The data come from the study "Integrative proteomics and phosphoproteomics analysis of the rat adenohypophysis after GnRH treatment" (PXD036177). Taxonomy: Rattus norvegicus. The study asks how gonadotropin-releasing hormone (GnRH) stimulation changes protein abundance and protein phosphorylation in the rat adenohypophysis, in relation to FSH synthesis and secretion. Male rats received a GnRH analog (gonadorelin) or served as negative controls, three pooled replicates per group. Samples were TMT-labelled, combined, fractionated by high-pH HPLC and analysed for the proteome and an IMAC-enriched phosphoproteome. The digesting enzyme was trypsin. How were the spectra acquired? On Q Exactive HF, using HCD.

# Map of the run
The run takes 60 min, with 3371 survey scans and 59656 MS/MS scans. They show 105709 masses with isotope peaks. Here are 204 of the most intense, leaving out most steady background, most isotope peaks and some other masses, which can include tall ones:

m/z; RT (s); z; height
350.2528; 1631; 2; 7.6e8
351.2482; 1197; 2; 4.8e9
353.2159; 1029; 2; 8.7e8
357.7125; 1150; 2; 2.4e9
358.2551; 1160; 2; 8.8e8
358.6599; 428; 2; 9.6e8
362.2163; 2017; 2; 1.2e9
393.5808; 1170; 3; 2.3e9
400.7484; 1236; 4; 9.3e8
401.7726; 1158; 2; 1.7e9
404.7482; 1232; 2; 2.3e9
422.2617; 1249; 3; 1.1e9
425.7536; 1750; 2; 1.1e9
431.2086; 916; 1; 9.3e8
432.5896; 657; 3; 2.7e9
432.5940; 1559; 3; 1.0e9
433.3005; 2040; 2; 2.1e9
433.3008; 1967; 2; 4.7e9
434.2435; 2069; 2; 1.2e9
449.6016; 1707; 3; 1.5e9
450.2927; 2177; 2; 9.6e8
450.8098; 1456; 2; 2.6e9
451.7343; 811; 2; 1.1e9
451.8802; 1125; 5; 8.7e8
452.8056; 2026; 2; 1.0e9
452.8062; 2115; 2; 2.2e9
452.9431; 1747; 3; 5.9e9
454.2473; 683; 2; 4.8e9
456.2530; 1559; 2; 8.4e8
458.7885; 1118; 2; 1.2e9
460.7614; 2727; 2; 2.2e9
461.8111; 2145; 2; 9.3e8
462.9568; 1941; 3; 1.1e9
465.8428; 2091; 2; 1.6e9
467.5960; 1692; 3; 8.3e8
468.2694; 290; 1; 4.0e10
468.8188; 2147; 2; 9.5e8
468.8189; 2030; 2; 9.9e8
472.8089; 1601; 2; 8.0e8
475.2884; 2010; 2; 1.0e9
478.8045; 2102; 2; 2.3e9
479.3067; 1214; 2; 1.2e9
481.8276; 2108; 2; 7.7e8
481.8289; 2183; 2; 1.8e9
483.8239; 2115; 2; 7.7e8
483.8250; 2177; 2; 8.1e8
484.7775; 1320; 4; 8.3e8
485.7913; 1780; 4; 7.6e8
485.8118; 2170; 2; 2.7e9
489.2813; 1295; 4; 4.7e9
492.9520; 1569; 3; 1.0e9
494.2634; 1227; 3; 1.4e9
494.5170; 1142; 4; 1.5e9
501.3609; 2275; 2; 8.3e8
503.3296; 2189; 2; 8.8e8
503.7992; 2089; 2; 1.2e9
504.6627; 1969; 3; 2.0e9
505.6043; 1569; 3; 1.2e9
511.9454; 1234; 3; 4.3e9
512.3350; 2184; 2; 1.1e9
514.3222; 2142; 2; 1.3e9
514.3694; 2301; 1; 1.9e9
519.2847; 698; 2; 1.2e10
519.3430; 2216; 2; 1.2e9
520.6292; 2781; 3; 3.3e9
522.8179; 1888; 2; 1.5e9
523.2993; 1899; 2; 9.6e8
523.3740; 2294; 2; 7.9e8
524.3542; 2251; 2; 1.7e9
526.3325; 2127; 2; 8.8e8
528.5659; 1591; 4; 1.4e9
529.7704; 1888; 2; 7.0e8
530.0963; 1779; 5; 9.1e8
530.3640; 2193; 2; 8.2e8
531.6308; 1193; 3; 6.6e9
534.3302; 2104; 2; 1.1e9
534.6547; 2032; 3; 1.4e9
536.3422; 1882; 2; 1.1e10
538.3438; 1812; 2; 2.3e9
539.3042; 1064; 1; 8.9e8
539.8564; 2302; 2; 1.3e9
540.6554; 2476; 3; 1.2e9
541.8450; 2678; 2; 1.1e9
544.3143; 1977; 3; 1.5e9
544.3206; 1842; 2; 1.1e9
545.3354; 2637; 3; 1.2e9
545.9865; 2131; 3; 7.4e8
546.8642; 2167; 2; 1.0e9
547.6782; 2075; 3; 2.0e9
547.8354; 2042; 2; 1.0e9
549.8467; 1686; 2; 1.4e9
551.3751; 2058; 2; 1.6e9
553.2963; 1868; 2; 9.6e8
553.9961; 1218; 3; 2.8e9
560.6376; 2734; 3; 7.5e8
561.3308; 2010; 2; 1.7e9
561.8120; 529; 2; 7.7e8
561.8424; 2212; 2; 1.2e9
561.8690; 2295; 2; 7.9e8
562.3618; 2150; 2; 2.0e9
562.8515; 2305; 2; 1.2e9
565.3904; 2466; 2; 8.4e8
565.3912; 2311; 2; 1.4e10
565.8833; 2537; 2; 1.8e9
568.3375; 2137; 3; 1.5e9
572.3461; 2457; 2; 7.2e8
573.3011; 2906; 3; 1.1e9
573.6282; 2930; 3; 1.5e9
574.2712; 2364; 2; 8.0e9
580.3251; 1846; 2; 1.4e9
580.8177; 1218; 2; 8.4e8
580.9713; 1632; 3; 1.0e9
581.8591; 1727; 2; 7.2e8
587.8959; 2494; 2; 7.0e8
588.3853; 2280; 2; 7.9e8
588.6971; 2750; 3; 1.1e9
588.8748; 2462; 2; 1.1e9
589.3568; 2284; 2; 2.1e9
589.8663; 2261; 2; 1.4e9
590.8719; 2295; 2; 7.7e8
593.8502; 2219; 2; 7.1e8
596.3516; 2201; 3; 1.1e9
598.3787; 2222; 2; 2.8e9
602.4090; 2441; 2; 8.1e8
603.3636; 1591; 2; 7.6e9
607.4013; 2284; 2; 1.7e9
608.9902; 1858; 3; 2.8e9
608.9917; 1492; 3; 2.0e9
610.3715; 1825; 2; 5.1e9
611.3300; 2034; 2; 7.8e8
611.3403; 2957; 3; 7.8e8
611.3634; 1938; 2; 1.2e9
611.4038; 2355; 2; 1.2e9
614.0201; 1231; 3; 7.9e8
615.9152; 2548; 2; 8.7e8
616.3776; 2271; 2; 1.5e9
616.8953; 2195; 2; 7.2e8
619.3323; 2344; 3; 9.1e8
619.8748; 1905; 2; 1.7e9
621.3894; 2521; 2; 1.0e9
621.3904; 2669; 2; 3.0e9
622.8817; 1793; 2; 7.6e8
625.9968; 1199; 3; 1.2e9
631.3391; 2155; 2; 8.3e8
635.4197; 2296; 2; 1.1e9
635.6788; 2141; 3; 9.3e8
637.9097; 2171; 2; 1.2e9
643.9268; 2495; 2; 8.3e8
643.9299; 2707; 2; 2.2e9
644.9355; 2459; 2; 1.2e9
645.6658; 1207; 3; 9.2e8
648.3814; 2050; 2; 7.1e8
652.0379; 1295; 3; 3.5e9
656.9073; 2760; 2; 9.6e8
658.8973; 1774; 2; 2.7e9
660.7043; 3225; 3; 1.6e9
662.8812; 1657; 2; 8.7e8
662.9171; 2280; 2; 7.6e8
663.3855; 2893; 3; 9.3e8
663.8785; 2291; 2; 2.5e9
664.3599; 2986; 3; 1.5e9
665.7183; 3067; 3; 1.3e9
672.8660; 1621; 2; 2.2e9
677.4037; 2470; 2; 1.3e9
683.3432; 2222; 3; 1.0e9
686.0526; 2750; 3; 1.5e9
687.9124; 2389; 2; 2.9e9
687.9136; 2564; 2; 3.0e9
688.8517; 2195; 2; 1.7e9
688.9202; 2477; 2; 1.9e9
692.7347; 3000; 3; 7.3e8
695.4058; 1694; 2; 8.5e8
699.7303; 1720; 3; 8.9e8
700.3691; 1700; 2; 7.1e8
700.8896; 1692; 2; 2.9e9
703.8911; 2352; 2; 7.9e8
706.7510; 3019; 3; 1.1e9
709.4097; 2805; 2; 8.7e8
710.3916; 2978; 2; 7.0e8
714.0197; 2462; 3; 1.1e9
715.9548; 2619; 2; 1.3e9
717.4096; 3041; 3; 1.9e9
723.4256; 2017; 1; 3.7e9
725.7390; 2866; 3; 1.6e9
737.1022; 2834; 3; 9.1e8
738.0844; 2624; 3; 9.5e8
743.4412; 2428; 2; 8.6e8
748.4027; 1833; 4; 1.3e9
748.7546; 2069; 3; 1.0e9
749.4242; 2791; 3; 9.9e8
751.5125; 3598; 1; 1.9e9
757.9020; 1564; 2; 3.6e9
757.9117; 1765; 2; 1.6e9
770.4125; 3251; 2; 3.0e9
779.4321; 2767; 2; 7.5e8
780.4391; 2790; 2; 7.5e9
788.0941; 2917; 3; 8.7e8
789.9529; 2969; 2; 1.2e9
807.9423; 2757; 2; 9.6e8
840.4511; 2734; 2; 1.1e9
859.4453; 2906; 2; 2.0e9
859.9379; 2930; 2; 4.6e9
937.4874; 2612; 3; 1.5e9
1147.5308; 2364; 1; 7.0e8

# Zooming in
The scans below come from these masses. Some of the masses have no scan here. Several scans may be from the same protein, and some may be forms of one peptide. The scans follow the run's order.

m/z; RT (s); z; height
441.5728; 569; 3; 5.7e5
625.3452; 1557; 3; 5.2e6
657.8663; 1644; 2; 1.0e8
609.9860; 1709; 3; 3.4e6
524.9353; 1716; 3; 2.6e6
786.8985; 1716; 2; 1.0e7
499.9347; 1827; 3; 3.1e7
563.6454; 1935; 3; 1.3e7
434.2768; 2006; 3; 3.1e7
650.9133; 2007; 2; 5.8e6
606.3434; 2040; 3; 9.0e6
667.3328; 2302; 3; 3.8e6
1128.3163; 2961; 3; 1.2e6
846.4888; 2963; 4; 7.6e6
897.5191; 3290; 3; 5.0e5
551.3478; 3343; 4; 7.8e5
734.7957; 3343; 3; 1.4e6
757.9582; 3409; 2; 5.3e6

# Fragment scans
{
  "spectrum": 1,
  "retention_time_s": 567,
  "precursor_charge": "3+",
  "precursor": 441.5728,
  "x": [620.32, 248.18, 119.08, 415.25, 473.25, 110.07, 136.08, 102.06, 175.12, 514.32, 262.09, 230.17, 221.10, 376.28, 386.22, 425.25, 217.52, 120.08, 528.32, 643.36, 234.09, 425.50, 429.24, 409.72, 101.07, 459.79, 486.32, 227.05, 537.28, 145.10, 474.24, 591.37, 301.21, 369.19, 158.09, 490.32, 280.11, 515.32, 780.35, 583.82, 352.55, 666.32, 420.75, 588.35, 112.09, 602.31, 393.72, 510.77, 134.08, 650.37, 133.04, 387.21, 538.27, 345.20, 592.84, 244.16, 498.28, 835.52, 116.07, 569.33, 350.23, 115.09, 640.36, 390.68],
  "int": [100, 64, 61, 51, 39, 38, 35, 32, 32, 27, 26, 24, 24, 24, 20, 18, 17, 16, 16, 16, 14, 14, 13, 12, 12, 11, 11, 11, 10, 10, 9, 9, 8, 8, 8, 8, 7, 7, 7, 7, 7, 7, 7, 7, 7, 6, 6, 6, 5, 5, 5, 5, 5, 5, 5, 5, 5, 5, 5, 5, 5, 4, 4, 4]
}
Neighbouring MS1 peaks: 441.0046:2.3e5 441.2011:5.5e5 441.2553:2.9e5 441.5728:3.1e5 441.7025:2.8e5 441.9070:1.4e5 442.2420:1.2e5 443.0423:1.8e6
Fragment matches: 101.07 immonium Q, 102.06 immonium E, 112.09 immonium R-17, 136.08 immonium Y, 158.09 y1-17, 175.12 y1, 230.17 cleaved tag, 393.72 b5(2+), 429.24 b6(2+), 498.28 b2-17, 510.77 b7(2+), 515.32 b2, 537.28 y4, 569.33 b3-17, 640.36 b4-17, 666.32 y5
Candidate peptides:
#1 [+229.1629]-REAAEAYQR (90%)
Protein: SKI3 subunit of superkiller complex (Skic3, D3ZL50)

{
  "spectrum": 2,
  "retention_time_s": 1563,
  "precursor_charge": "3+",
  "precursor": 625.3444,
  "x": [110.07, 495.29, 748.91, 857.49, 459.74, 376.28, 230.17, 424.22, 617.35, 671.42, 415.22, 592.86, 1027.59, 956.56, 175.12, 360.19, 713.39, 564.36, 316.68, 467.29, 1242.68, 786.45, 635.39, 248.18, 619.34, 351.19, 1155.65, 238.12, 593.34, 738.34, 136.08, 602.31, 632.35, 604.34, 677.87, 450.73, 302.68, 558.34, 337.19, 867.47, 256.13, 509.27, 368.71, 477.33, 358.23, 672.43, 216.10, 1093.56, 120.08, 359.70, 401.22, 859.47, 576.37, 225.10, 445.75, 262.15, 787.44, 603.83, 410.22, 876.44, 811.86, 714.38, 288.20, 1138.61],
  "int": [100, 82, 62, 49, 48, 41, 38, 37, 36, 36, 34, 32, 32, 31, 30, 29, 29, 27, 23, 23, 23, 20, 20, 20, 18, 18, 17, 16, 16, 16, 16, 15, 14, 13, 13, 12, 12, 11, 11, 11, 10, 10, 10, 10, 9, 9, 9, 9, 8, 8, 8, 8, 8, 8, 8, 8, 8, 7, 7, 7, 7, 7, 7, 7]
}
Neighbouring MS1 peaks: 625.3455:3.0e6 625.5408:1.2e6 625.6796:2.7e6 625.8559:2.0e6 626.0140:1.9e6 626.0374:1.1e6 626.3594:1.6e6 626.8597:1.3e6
Fragment matches: 110.07 immonium H, 175.12 y1, 216.10 int SQ, 225.10 int HS, 230.17 cleaved tag, 288.20 y2, 316.68 b4(2+), 351.19 b5-18(2+), 358.23 b2, 360.19 b5(2+), 415.22 b6-18(2+), 424.22 b6(2+), 450.73 b7-18(2+), 459.74 b7(2+), 467.29 a3, 495.29 b3, 509.27 b8(2+), 558.34 y5, 602.31 b10(2+), 619.34 parent-18(3+), 632.35 b4, 671.42 y6, 786.45 y7, 857.49 y8, 956.56 y9, 1027.59 y10, 1155.65 y11, 1242.68 y12
Candidate peptides:
#1 [+229.1629]-AGHHSQAVADLQAALR (99%)
Protein: SKI3 subunit of superkiller complex (Skic3, D3ZL50)

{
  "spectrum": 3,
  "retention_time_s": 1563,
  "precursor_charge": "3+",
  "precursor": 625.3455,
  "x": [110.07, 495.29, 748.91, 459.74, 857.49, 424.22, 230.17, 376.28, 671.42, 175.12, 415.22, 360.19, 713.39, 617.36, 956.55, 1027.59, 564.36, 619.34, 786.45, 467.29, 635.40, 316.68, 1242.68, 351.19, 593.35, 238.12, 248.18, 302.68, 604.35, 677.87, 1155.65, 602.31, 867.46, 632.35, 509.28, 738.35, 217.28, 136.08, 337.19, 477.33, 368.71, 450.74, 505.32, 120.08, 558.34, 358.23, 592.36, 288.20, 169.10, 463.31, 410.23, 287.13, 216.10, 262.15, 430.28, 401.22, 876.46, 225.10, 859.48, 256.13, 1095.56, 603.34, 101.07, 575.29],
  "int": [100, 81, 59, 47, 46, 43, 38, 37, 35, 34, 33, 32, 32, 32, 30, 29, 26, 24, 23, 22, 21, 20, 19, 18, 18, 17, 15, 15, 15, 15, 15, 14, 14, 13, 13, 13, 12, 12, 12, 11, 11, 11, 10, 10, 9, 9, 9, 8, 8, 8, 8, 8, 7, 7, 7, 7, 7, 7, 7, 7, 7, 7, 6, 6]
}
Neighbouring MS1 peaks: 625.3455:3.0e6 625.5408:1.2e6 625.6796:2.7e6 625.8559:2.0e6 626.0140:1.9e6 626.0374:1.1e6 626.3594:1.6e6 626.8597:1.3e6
The same precursor as scan 2 and at about the same time. The peaks in common include that scan's y5, y6, y7, y8, y9, y10, y11 and y12.
Fragment matches: 101.07 immonium Q, 110.07 immonium H, 175.12 y1, 216.10 int SQ, 225.10 int HS, 230.17 cleaved tag, 287.13 int SQA, 288.20 y2, 316.68 b4(2+), 351.19 b5-18(2+), 358.23 b2, 360.19 b5(2+), 415.22 b6-18(2+), 424.22 b6(2+), 430.28 y4, 450.74 b7-18(2+), 459.74 b7(2+), 467.29 a3, 495.29 b3, 509.28 b8(2+), 558.34 y5, 602.31 b10(2+), 604.35 a4, 619.34 parent-18(3+), 632.35 b4, 671.42 y6, 786.45 y7, 857.49 y8, 956.55 y9, 1027.59 y10, 1155.65 y11, 1242.68 y12
Candidate peptides:
#1 [+229.1629]-AGHHSQAVADLQAALR (99%)
Protein: SKI3 subunit of superkiller complex (Skic3, D3ZL50)

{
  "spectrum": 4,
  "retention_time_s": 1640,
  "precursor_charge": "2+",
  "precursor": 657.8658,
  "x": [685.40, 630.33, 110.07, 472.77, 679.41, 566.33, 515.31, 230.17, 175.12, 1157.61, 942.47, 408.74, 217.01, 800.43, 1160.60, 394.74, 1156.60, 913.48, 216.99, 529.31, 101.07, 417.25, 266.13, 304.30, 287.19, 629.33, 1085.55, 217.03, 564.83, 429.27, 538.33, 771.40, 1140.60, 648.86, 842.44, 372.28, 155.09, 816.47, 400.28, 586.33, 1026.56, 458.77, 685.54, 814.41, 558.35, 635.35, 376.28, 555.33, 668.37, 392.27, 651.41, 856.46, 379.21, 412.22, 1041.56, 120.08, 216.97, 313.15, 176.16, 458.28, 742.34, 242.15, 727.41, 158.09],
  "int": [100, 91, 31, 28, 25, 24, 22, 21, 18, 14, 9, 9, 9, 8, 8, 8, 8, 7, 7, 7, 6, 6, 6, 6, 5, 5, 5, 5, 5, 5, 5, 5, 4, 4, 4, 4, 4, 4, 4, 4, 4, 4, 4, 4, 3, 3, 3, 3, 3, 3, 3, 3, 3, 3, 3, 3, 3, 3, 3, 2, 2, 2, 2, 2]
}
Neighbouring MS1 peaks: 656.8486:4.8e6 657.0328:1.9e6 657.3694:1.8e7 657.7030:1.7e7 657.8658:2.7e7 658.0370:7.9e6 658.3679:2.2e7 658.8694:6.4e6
Fragment matches: 101.07 immonium Q, 158.09 y1-17, 175.12 y1, 230.17 cleaved tag, 287.19 b1, 313.15 int PSQ, 372.28 a2, 400.28 b2, 412.22 int PSQV, 515.31 b3, 630.33 b4, 648.86 parent-18(2+), 668.37 y6-17, 685.40 y6, 800.43 y7, 814.41 b6, 942.47 b7, 1041.56 b8, 1140.60 b9
Candidate peptides:
#1 [+229.1629]-GLDDPSQVVR (99%)
Protein: Importin 4 (Predicted), isoform CRA_b (Ipo4, A6KH24)

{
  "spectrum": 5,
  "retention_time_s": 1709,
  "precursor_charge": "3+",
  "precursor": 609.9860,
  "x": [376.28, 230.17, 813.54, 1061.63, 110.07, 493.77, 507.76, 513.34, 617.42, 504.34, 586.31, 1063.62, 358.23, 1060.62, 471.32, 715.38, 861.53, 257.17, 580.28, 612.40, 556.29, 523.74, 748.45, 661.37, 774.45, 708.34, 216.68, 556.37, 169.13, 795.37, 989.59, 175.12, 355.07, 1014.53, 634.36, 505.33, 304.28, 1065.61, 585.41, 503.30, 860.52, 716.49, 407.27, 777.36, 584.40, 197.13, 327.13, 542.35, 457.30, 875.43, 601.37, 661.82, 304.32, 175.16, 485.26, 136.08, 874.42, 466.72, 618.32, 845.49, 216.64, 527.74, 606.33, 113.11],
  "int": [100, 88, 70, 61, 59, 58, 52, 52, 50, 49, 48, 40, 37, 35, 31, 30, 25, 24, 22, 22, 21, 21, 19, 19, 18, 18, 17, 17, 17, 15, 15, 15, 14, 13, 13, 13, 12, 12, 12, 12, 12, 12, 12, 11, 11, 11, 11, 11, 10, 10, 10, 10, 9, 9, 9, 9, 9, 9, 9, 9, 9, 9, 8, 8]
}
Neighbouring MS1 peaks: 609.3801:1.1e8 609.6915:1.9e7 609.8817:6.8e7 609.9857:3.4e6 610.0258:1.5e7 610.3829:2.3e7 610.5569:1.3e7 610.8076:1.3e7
Fragment matches: 175.12 y1, 230.17 cleaved tag, 507.76 y10-17(2+), 586.31 b4, 661.37 y6, 774.45 y7, 845.49 y8, 1014.53 y10-17
Candidate peptides:
#1 [+229.1629]-GPSDPNN[+0.9840]AALQSSLAR (45%)
#2 [+229.1629]-GPSDPN[+0.9840]NAALQSSLAR (10%)
Protein: Importin 4 (Predicted), isoform CRA_b (Ipo4, A6KH24), if the peptide is right

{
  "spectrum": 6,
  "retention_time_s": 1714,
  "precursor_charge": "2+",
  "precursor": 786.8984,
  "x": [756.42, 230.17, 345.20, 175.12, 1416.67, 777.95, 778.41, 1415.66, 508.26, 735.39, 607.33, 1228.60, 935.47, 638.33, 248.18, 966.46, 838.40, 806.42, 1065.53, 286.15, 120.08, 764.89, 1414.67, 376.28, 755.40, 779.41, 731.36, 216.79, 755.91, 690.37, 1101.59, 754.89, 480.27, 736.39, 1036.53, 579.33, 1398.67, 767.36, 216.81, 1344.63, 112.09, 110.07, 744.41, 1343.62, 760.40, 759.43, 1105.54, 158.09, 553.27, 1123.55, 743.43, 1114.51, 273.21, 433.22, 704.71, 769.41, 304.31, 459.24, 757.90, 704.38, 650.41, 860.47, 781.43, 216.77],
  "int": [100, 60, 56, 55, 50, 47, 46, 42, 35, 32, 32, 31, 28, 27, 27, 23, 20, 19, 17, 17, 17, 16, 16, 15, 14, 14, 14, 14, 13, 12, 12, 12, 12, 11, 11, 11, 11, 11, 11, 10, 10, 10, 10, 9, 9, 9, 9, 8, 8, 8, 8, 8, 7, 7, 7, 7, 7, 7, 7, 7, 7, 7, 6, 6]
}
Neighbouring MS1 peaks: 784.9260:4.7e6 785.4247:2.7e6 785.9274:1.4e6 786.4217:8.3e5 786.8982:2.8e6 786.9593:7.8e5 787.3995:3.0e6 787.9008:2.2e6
Fragment matches: 112.09 immonium R-17, 120.08 immonium F, 158.09 y1-17, 175.12 y1, 230.17 cleaved tag, 286.15 y2-17, 345.20 b1, 433.22 y3-17, 480.27 a2, 508.26 b2, 579.33 a3, 607.33 b3, 638.33 y5, 735.39 b4, 767.36 y6, 806.42 b5, 838.40 y7, 935.47 b6, 966.46 y8, 1036.53 b7, 1065.53 y9, 1105.54 b8-18, 1123.55 b8, 1228.60 y10, 1398.67 b10
Candidate peptides:
#1 [+229.1629]-DYVQAETSFQR (99%)
Protein: SKI3 subunit of superkiller complex (Skic3, D3ZL50)

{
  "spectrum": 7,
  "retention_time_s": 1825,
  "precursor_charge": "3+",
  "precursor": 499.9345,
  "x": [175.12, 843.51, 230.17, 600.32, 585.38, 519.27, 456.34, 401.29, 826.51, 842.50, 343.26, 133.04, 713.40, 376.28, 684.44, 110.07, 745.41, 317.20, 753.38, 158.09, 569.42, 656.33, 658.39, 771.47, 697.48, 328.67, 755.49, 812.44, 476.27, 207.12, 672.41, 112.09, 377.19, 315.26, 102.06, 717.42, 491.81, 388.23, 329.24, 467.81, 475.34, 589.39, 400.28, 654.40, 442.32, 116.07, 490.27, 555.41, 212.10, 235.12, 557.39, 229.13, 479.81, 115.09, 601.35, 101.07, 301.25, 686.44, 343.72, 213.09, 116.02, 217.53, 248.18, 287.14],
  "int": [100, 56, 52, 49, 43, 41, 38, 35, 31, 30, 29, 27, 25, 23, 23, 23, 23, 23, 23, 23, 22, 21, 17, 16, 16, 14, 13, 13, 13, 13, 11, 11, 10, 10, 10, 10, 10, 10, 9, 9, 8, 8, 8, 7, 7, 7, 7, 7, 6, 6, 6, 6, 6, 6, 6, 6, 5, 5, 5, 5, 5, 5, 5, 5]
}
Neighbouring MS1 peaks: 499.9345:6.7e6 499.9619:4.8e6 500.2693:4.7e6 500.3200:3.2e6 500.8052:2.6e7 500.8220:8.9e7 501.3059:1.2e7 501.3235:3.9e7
Fragment matches: 102.06 immonium E, 110.07 immonium H, 112.09 immonium R-17, 133.04 immonium C(cam), 158.09 y1-17, 175.12 y1, 230.17 cleaved tag, 315.26 a1, 328.67 y5(2+), 343.26 b1, 377.19 y6(2+), 388.23 y3, 456.34 b2, 490.27 b6(2+), 519.27 y4, 557.39 a3, 585.38 b3, 656.33 y5, 717.42 a4, 745.41 b4, 753.38 y6
Candidate peptides:
#1 [+229.1629]-LLEC[+57.0215]PHMNVR (99%)
Protein: Importin 4 (Predicted), isoform CRA_b (Ipo4, A6KH24)

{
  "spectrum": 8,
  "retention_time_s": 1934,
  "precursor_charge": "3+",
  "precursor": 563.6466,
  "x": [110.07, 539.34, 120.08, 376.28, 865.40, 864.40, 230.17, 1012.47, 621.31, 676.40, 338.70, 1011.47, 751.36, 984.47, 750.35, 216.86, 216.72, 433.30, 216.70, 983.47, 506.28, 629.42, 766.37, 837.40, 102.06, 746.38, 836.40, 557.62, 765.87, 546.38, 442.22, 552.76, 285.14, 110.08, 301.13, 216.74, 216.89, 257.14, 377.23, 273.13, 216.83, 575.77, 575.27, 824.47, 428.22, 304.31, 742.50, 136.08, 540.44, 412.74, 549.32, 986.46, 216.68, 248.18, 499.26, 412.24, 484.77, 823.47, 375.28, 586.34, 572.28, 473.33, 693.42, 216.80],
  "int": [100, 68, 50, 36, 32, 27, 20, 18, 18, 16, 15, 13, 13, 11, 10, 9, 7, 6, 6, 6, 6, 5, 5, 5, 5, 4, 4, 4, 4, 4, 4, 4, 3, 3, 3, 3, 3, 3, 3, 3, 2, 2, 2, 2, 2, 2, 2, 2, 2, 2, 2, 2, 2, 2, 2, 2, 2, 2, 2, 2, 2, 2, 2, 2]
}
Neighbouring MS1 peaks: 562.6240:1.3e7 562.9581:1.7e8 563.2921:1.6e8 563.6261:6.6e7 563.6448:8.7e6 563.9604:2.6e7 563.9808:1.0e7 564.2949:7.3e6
Fragment matches: 102.06 immonium E, 110.07 immonium H, 230.17 cleaved tag, 338.70 y4-17(2+), 376.28 y1, 433.30 y2, 442.22 b6(2+), 546.38 y3, 572.28 b8(2+), 586.34 b4, 629.42 y4-64, 676.40 y4-17, 693.42 y4, 746.38 b5
Candidate peptides:
#1 [+229.1629]-GLGEC[+57.0215]HLM[+15.9949]LGK[+229.1629] (99%)
Protein: SKI3 subunit of superkiller complex (Skic3, D3ZL50)
Probable co-eluting peptide: [+229.1629]-FEDENFHYK[+229.1629]/3 at m/z 562.96, with 506.28 b2, 539.34 y2, 621.31 b3, 750.35 b4, 823.47 y4, 864.40 b5, 1011.47 b6

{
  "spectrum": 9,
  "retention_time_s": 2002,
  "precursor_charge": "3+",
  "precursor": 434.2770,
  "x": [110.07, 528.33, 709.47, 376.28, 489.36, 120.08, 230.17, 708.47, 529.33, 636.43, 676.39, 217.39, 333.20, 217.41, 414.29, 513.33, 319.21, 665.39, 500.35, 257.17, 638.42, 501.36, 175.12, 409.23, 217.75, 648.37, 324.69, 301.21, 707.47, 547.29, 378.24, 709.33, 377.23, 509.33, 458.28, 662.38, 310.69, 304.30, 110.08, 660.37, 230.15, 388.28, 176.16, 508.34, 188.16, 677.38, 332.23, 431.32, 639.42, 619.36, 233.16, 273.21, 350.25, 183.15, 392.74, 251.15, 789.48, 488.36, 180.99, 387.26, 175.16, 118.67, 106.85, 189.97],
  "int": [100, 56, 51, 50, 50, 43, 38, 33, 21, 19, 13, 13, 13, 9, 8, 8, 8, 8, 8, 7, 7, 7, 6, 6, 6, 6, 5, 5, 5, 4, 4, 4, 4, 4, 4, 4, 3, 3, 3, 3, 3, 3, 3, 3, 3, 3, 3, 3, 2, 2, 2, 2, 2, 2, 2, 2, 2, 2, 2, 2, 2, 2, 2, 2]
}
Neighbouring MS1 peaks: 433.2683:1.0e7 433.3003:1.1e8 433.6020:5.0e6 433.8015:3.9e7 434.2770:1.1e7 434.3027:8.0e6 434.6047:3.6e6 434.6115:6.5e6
Fragment matches: 110.07 immonium H, 120.08 immonium F, 230.17 cleaved tag, 273.21 a1, 301.21 b1, 324.69 b4-17(2+), 333.20 b4(2+), 376.28 y1, 414.29 b2, 489.36 y2, 528.33 b3, 636.43 y3, 648.37 b4-17, 665.39 b4
Candidate peptides:
#1 [+229.1629]-ALNHFLK[+229.1629] (99%)
Protein: SKI3 subunit of superkiller complex (Skic3, D3ZL50)

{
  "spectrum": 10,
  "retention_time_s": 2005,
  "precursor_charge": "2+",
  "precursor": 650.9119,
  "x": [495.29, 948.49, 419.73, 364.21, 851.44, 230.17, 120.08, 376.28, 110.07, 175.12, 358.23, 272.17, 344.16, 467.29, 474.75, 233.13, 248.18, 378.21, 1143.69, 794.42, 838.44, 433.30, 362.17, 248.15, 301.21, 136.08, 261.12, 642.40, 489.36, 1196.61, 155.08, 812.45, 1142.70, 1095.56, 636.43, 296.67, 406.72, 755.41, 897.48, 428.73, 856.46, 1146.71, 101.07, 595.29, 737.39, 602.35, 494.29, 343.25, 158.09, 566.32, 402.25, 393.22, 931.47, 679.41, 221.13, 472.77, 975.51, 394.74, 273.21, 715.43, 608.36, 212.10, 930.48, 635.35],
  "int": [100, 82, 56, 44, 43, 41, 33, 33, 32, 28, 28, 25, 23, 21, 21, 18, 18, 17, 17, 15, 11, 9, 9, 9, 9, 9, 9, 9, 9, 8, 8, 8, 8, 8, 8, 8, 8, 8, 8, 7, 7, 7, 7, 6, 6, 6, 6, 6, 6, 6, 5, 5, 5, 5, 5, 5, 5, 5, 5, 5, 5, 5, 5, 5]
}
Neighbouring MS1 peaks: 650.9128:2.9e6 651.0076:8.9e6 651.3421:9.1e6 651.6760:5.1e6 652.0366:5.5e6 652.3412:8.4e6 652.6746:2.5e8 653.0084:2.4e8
Same neutral mass as scan 9, in a different charge state and at about the same time. The peaks in common include that scan's b1, y1, y2 and y3.
Fragment matches: 110.07 immonium H, 120.08 immonium F, 230.17 cleaved tag, 273.21 a1, 301.21 b1, 376.28 y1, 489.36 y2, 636.43 y3, 642.40 parent-17(2+)
Candidate peptides:
#1 [+229.1629]-ALNHFLK[+229.1629] (90%)
Protein: SKI3 subunit of superkiller complex (Skic3, D3ZL50)
Probable co-eluting peptide: [+229.1629]-QHPYTFPGGSGTVFAR/3 at m/z 651.01, with 175.12 y1, 393.22 y3, 495.29 b2, 755.41 b4, 794.42 y8, 851.44 y9, 856.46 b5, 948.49 y10, 1095.56 y11, 1196.61 y12

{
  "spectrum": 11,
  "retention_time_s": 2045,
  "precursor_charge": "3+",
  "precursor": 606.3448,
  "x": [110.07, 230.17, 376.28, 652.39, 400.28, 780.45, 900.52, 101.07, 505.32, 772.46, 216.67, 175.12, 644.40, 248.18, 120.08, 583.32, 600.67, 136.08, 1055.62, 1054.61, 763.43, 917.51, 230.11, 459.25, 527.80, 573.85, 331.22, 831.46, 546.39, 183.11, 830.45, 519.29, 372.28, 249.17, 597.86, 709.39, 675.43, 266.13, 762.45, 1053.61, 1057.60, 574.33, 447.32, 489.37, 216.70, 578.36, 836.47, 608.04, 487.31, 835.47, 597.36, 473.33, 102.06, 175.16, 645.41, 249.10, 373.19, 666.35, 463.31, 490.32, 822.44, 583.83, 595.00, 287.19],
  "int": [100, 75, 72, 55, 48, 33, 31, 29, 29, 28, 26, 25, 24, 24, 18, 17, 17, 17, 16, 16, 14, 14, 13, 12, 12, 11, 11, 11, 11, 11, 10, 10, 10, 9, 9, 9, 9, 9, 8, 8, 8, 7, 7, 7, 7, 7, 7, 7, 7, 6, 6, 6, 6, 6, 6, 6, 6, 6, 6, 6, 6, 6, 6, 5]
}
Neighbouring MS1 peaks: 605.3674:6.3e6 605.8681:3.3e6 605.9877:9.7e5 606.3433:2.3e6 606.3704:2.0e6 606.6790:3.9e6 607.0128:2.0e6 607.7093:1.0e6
Fragment matches: 101.07 immonium Q, 102.06 immonium E, 110.07 immonium H, 120.08 immonium F, 230.17 cleaved tag, 266.13 int QH, 287.19 b1, 372.28 a2, 373.19 int PFQ, 376.28 y1, 400.28 b2, 459.25 y5(2+), 487.31 y2-18, 505.32 y2, 519.29 b7(2+), 583.32 b8(2+), 600.67 parent-17(3+), 644.40 b4, 652.39 y3, 709.39 y9(2+), 763.43 y4-17, 772.46 b5, 780.45 y4, 900.52 b6, 917.51 y5
Candidate peptides:
#1 [+229.1629]-GIPFQQHQFEK[+229.1629] (99%)
Protein: Alpha-N-acetylglucosaminidase (Naglu, D3ZZL3)

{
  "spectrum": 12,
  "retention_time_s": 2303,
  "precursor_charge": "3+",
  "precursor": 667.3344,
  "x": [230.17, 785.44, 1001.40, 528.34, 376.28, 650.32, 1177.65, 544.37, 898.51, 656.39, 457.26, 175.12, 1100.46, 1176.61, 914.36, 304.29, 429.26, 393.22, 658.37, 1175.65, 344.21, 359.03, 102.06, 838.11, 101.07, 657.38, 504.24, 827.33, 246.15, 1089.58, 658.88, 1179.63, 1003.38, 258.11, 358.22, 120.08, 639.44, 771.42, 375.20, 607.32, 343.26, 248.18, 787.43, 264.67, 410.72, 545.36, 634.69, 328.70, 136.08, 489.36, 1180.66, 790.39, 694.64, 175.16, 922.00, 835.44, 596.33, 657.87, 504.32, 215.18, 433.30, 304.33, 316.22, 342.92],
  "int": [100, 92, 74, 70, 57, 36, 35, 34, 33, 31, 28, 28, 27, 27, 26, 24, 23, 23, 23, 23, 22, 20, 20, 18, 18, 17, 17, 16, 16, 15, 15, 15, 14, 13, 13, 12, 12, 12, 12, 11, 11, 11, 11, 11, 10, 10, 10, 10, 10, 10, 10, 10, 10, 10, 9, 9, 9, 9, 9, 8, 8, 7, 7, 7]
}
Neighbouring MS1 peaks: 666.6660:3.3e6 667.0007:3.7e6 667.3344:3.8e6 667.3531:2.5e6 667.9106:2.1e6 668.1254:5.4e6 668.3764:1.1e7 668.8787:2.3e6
Fragment matches: 101.07 immonium Q, 102.06 immonium E, 136.08 immonium Y, 175.12 y1, 230.17 cleaved tag, 246.15 y2, 358.22 b1, 375.20 y3, 429.26 b2, 504.24 y4, 528.34 b3, 656.39 b4, 785.44 b5, 827.33 y6, 898.51 b6, 914.36 y7, 1001.40 y8, 1100.46 y9
Candidate peptides:
#1 [+229.1629]-QAVQELVSSC[+57.0215]YEEAR with an M+2 precursor (99%)
Protein: Alpha-N-acetylglucosaminidase (Naglu, D3ZZL3)

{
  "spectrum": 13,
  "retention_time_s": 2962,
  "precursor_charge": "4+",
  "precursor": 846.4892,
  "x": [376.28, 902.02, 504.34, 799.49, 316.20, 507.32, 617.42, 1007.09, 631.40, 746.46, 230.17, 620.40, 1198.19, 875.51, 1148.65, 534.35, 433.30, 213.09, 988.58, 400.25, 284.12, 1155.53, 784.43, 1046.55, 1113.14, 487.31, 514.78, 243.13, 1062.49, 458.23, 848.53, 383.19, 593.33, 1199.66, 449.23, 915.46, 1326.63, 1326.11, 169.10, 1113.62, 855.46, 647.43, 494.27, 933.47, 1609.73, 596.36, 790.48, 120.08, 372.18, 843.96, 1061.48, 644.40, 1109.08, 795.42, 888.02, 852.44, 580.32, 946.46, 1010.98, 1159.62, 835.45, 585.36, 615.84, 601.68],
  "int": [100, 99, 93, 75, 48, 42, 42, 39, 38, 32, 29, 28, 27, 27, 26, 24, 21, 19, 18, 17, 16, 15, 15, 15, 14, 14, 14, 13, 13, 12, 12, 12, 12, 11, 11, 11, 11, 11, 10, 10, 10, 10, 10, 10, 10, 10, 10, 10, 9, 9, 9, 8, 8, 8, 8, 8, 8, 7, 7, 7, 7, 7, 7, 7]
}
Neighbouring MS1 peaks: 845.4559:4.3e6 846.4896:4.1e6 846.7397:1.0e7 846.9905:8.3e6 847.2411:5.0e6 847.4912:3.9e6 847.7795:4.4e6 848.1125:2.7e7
Fragment matches: 213.09 int PD, 230.17 cleaved tag, 243.13 int LE, 284.12 int PDA, 372.18 int LEE, 376.28 y1, 383.19 int PDAV, 487.31 y2-17, 504.34 y2, 585.36 b3, 593.33 int PLPDAV, 617.42 y3, 644.40 int ASQK[+229.1629], 746.46 y4, 875.51 y5, 902.02 b12(2+), 915.46 b6-18, 933.47 b6, 988.58 y6, 1007.09 b14(2+), 1046.55 b7, 1148.65 b17(2+), 1198.19 b18(2+)
Candidate peptides:
#1 [+229.1629]-QVQC[+57.0215]TSLLASQK[+229.1629]PLPDAVLEELQK[+229.1629] (99%)
Protein: SKI3 subunit of superkiller complex (Skic3, D3ZL50)

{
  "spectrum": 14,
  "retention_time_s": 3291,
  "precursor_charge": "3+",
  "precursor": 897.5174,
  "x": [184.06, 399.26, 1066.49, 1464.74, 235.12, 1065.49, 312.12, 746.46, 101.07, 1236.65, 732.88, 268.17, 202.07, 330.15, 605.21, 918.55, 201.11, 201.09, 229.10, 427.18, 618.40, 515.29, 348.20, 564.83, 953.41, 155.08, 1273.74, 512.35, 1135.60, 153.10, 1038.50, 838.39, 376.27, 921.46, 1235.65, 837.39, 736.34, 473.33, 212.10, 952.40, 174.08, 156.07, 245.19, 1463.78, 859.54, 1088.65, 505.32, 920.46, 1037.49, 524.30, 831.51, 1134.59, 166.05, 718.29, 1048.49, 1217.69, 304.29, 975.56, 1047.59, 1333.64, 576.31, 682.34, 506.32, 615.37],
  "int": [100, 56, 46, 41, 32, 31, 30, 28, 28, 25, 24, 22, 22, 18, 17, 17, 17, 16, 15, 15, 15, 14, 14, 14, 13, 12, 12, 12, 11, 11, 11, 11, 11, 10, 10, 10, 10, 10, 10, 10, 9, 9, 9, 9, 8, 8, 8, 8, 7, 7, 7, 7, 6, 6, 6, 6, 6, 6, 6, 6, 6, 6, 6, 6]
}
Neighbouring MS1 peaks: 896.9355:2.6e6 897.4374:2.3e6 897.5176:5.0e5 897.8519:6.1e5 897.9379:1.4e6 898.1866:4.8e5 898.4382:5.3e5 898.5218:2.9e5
Fragment matches: 101.07 immonium Q, 376.27 y1, 505.32 y2, 618.40 y3, 831.51 y5, 918.55 y6, 1047.59 b9, 1088.65 y8, 1217.69 b11, 1273.74 y10
Candidate peptides:
#1 [+229.1629]-SLLSSASATVATVGQGISNVIEK[+229.1629] (90%)
Protein: Family with sequence similarity 114, member A2 (Fam114a2, A0ABK0LAK6)

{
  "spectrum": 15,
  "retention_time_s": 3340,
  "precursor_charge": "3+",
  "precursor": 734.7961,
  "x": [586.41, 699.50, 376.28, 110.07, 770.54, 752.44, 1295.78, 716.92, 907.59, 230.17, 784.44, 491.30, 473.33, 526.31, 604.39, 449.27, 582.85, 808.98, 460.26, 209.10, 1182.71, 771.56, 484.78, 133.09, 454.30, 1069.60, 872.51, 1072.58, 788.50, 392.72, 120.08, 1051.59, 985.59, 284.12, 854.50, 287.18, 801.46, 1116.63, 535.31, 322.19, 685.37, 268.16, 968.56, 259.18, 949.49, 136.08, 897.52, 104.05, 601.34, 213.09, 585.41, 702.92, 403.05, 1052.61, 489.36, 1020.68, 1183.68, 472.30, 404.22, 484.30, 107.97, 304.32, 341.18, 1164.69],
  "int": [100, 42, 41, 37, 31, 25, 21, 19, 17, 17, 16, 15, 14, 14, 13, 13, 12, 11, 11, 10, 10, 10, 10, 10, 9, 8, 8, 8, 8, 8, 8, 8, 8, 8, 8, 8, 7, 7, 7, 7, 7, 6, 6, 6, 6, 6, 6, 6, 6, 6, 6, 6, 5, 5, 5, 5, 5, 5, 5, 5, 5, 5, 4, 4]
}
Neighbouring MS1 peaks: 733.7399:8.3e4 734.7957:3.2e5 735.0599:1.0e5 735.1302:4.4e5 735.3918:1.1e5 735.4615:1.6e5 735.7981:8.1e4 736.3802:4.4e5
Fragment matches: 110.07 immonium H, 209.10 int HA, 230.17 cleaved tag, 322.19 int LHA, 376.28 y1, 454.30 y6(2+), 460.26 b2, 489.36 y2, 586.41 y3, 685.37 b4, 699.50 y4, 716.92 b11(2+), 752.44 b12(2+), 770.54 y5, 784.44 b5, 808.98 b13(2+), 897.52 b6, 907.59 y6, 968.56 b7, 1020.68 y7, 1051.59 b8-18, 1069.60 b8, 1164.69 b9-18, 1295.78 b10
Candidate peptides:
#1 [+229.1629]-TEPQVLATLLHALPLK[+229.1629] (99%)
Protein: Importin 4 (Predicted), isoform CRA_b (Ipo4, A6KH24)

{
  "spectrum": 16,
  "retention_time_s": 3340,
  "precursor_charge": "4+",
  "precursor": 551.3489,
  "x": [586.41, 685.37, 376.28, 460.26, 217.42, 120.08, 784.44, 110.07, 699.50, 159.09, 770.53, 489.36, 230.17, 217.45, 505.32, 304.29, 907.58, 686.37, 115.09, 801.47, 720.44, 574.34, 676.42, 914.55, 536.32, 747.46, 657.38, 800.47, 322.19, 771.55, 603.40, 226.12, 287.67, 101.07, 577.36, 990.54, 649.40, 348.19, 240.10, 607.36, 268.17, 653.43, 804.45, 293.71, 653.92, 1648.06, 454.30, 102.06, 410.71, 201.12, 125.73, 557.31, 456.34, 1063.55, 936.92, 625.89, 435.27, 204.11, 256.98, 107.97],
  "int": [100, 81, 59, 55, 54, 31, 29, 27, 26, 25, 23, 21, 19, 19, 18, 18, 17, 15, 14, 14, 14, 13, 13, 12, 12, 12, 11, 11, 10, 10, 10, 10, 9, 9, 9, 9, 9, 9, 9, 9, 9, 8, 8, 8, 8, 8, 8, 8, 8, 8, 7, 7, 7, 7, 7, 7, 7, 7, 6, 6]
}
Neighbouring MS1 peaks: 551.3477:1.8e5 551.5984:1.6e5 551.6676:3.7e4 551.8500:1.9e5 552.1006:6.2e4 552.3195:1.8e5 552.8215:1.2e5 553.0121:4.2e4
Same neutral mass as scan 15, in a different charge state and at about the same time. Shared peaks include scan 15's b5, y1, y2, y3, y4, y5, y6 and y6(2+).
Fragment matches: 101.07 immonium Q, 102.06 immonium E, 110.07 immonium H, 226.12 int PQ, 230.17 cleaved tag, 293.71 y3(2+), 322.19 int LHA, 376.28 y1, 435.27 int LLHA, 454.30 y6(2+), 460.26 b2, 489.36 y2, 557.31 b3, 586.41 y3, 653.43 y10(2+), 657.38 a4, 685.37 b4, 699.50 y4, 770.53 y5, 784.44 b5, 800.47 b13-17(2+), 907.58 y6
Candidate peptides:
#1 [+229.1629]-TEPQVLATLLHALPLK[+229.1629] (99%)
Protein: Importin 4 (Predicted), isoform CRA_b (Ipo4, A6KH24)

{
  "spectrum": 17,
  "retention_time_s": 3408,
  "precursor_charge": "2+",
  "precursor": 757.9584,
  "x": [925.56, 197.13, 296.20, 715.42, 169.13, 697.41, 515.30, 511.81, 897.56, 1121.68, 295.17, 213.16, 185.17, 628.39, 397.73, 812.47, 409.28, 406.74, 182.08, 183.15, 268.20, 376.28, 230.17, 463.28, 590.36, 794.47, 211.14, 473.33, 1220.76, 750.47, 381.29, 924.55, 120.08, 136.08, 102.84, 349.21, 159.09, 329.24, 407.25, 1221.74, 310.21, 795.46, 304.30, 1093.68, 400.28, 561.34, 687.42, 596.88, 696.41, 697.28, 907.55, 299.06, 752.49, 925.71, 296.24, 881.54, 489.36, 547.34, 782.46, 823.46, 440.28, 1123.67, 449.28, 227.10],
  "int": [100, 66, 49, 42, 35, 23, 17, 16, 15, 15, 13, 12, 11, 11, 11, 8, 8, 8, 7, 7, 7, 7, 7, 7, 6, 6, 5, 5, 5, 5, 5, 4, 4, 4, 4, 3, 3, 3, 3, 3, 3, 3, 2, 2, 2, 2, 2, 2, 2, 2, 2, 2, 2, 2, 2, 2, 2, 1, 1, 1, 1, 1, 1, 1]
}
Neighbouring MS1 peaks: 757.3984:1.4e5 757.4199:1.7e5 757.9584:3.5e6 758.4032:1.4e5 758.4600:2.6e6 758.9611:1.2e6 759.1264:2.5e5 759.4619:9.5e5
Fragment matches: 136.08 immonium Y, 169.13 int PV-28, 182.08 y1, 183.15 int PI-28, 185.17 int VL-28, 197.13 int PV, 211.14 int PI, 213.16 int VL, 230.17 cleaved tag, 295.17 y2, 296.20 int PVV, 310.21 int IPV, 329.24 b1, 400.28 b2, 409.28 int IPVV, 515.30 b3, 590.36 y5, 628.39 b4, 687.42 a5, 697.41 b5-18, 715.42 b5, 794.47 b6-18, 812.47 b6, 897.56 a7, 907.55 b7-18, 925.56 b7, 1093.68 a9, 1121.68 b9, 1220.76 b10
Candidate peptides:
#1 [+229.1629]-VADLSPIPVVLY (99%)
Protein: 4-hydroxy-2-oxoglutarate aldolase, mitochondrial (Hoga1, A6JHA2)

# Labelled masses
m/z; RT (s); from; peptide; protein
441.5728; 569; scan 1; [+229.1629]-REAAEAYQR; Skic3
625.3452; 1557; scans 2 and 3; [+229.1629]-AGHHSQAVADLQAALR; Skic3
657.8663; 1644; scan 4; [+229.1629]-GLDDPSQVVR; Ipo4
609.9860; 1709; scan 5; [+229.1629]-GPSDPNN[+0.9840]AALQSSLAR (only a guess); Ipo4, if the peptide is right
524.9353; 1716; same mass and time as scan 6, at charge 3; [+229.1629]-DYVQAETSFQR; Skic3
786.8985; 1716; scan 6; [+229.1629]-DYVQAETSFQR; Skic3
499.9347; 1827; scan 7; [+229.1629]-LLEC[+57.0215]PHMNVR; Ipo4
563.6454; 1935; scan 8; [+229.1629]-GLGEC[+57.0215]HLM[+15.9949]LGK[+229.1629]; Skic3
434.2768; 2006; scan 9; [+229.1629]-ALNHFLK[+229.1629]; Skic3
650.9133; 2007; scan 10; [+229.1629]-ALNHFLK[+229.1629]; Skic3
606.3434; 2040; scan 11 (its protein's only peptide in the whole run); [+229.1629]-GIPFQQHQFEK[+229.1629]; Naglu (rests on one peptide)
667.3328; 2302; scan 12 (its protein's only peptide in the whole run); [+229.1629]-QAVQELVSSC[+57.0215]YEEAR with an M+2 precursor; Naglu (rests on one peptide)
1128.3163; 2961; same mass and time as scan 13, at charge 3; [+229.1629]-QVQC[+57.0215]TSLLASQK[+229.1629]PLPDAVLEELQK[+229.1629]; Skic3
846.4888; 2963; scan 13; [+229.1629]-QVQC[+57.0215]TSLLASQK[+229.1629]PLPDAVLEELQK[+229.1629]; Skic3
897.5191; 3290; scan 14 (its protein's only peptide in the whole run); [+229.1629]-SLLSSASATVATVGQGISNVIEK[+229.1629]; Fam114a2 (rests on one peptide)
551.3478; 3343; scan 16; [+229.1629]-TEPQVLATLLHALPLK[+229.1629]; Ipo4
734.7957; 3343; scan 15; [+229.1629]-TEPQVLATLLHALPLK[+229.1629]; Ipo4
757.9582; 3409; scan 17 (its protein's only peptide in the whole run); [+229.1629]-VADLSPIPVVLY; Hoga1 (rests on one peptide)

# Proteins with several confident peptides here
- Scans 1, 2, 3, 6, 8, 9, 10 and 13: 6 peptides of SKI3 subunit of superkiller complex (Skic3, D3ZL50). These scans cover residues 435-445, 478-484, 577-592, 671-681, 997-1005 and 1367-1390 of its 1563 residues.
- Scans 4, 7, 15 and 16: 3 peptides of Importin 4 (Predicted), isoform CRA_b (Ipo4, A6KH24). These scans cover residues 402-411, 706-715 and 977-992 of its 1081 residues. Scan 5 may belong here too.
- Scans 11 and 12: 2 peptides of Alpha-N-acetylglucosaminidase (Naglu, D3ZZL3). These scans cover residues 564-578 and 687-697 of its 739 residues.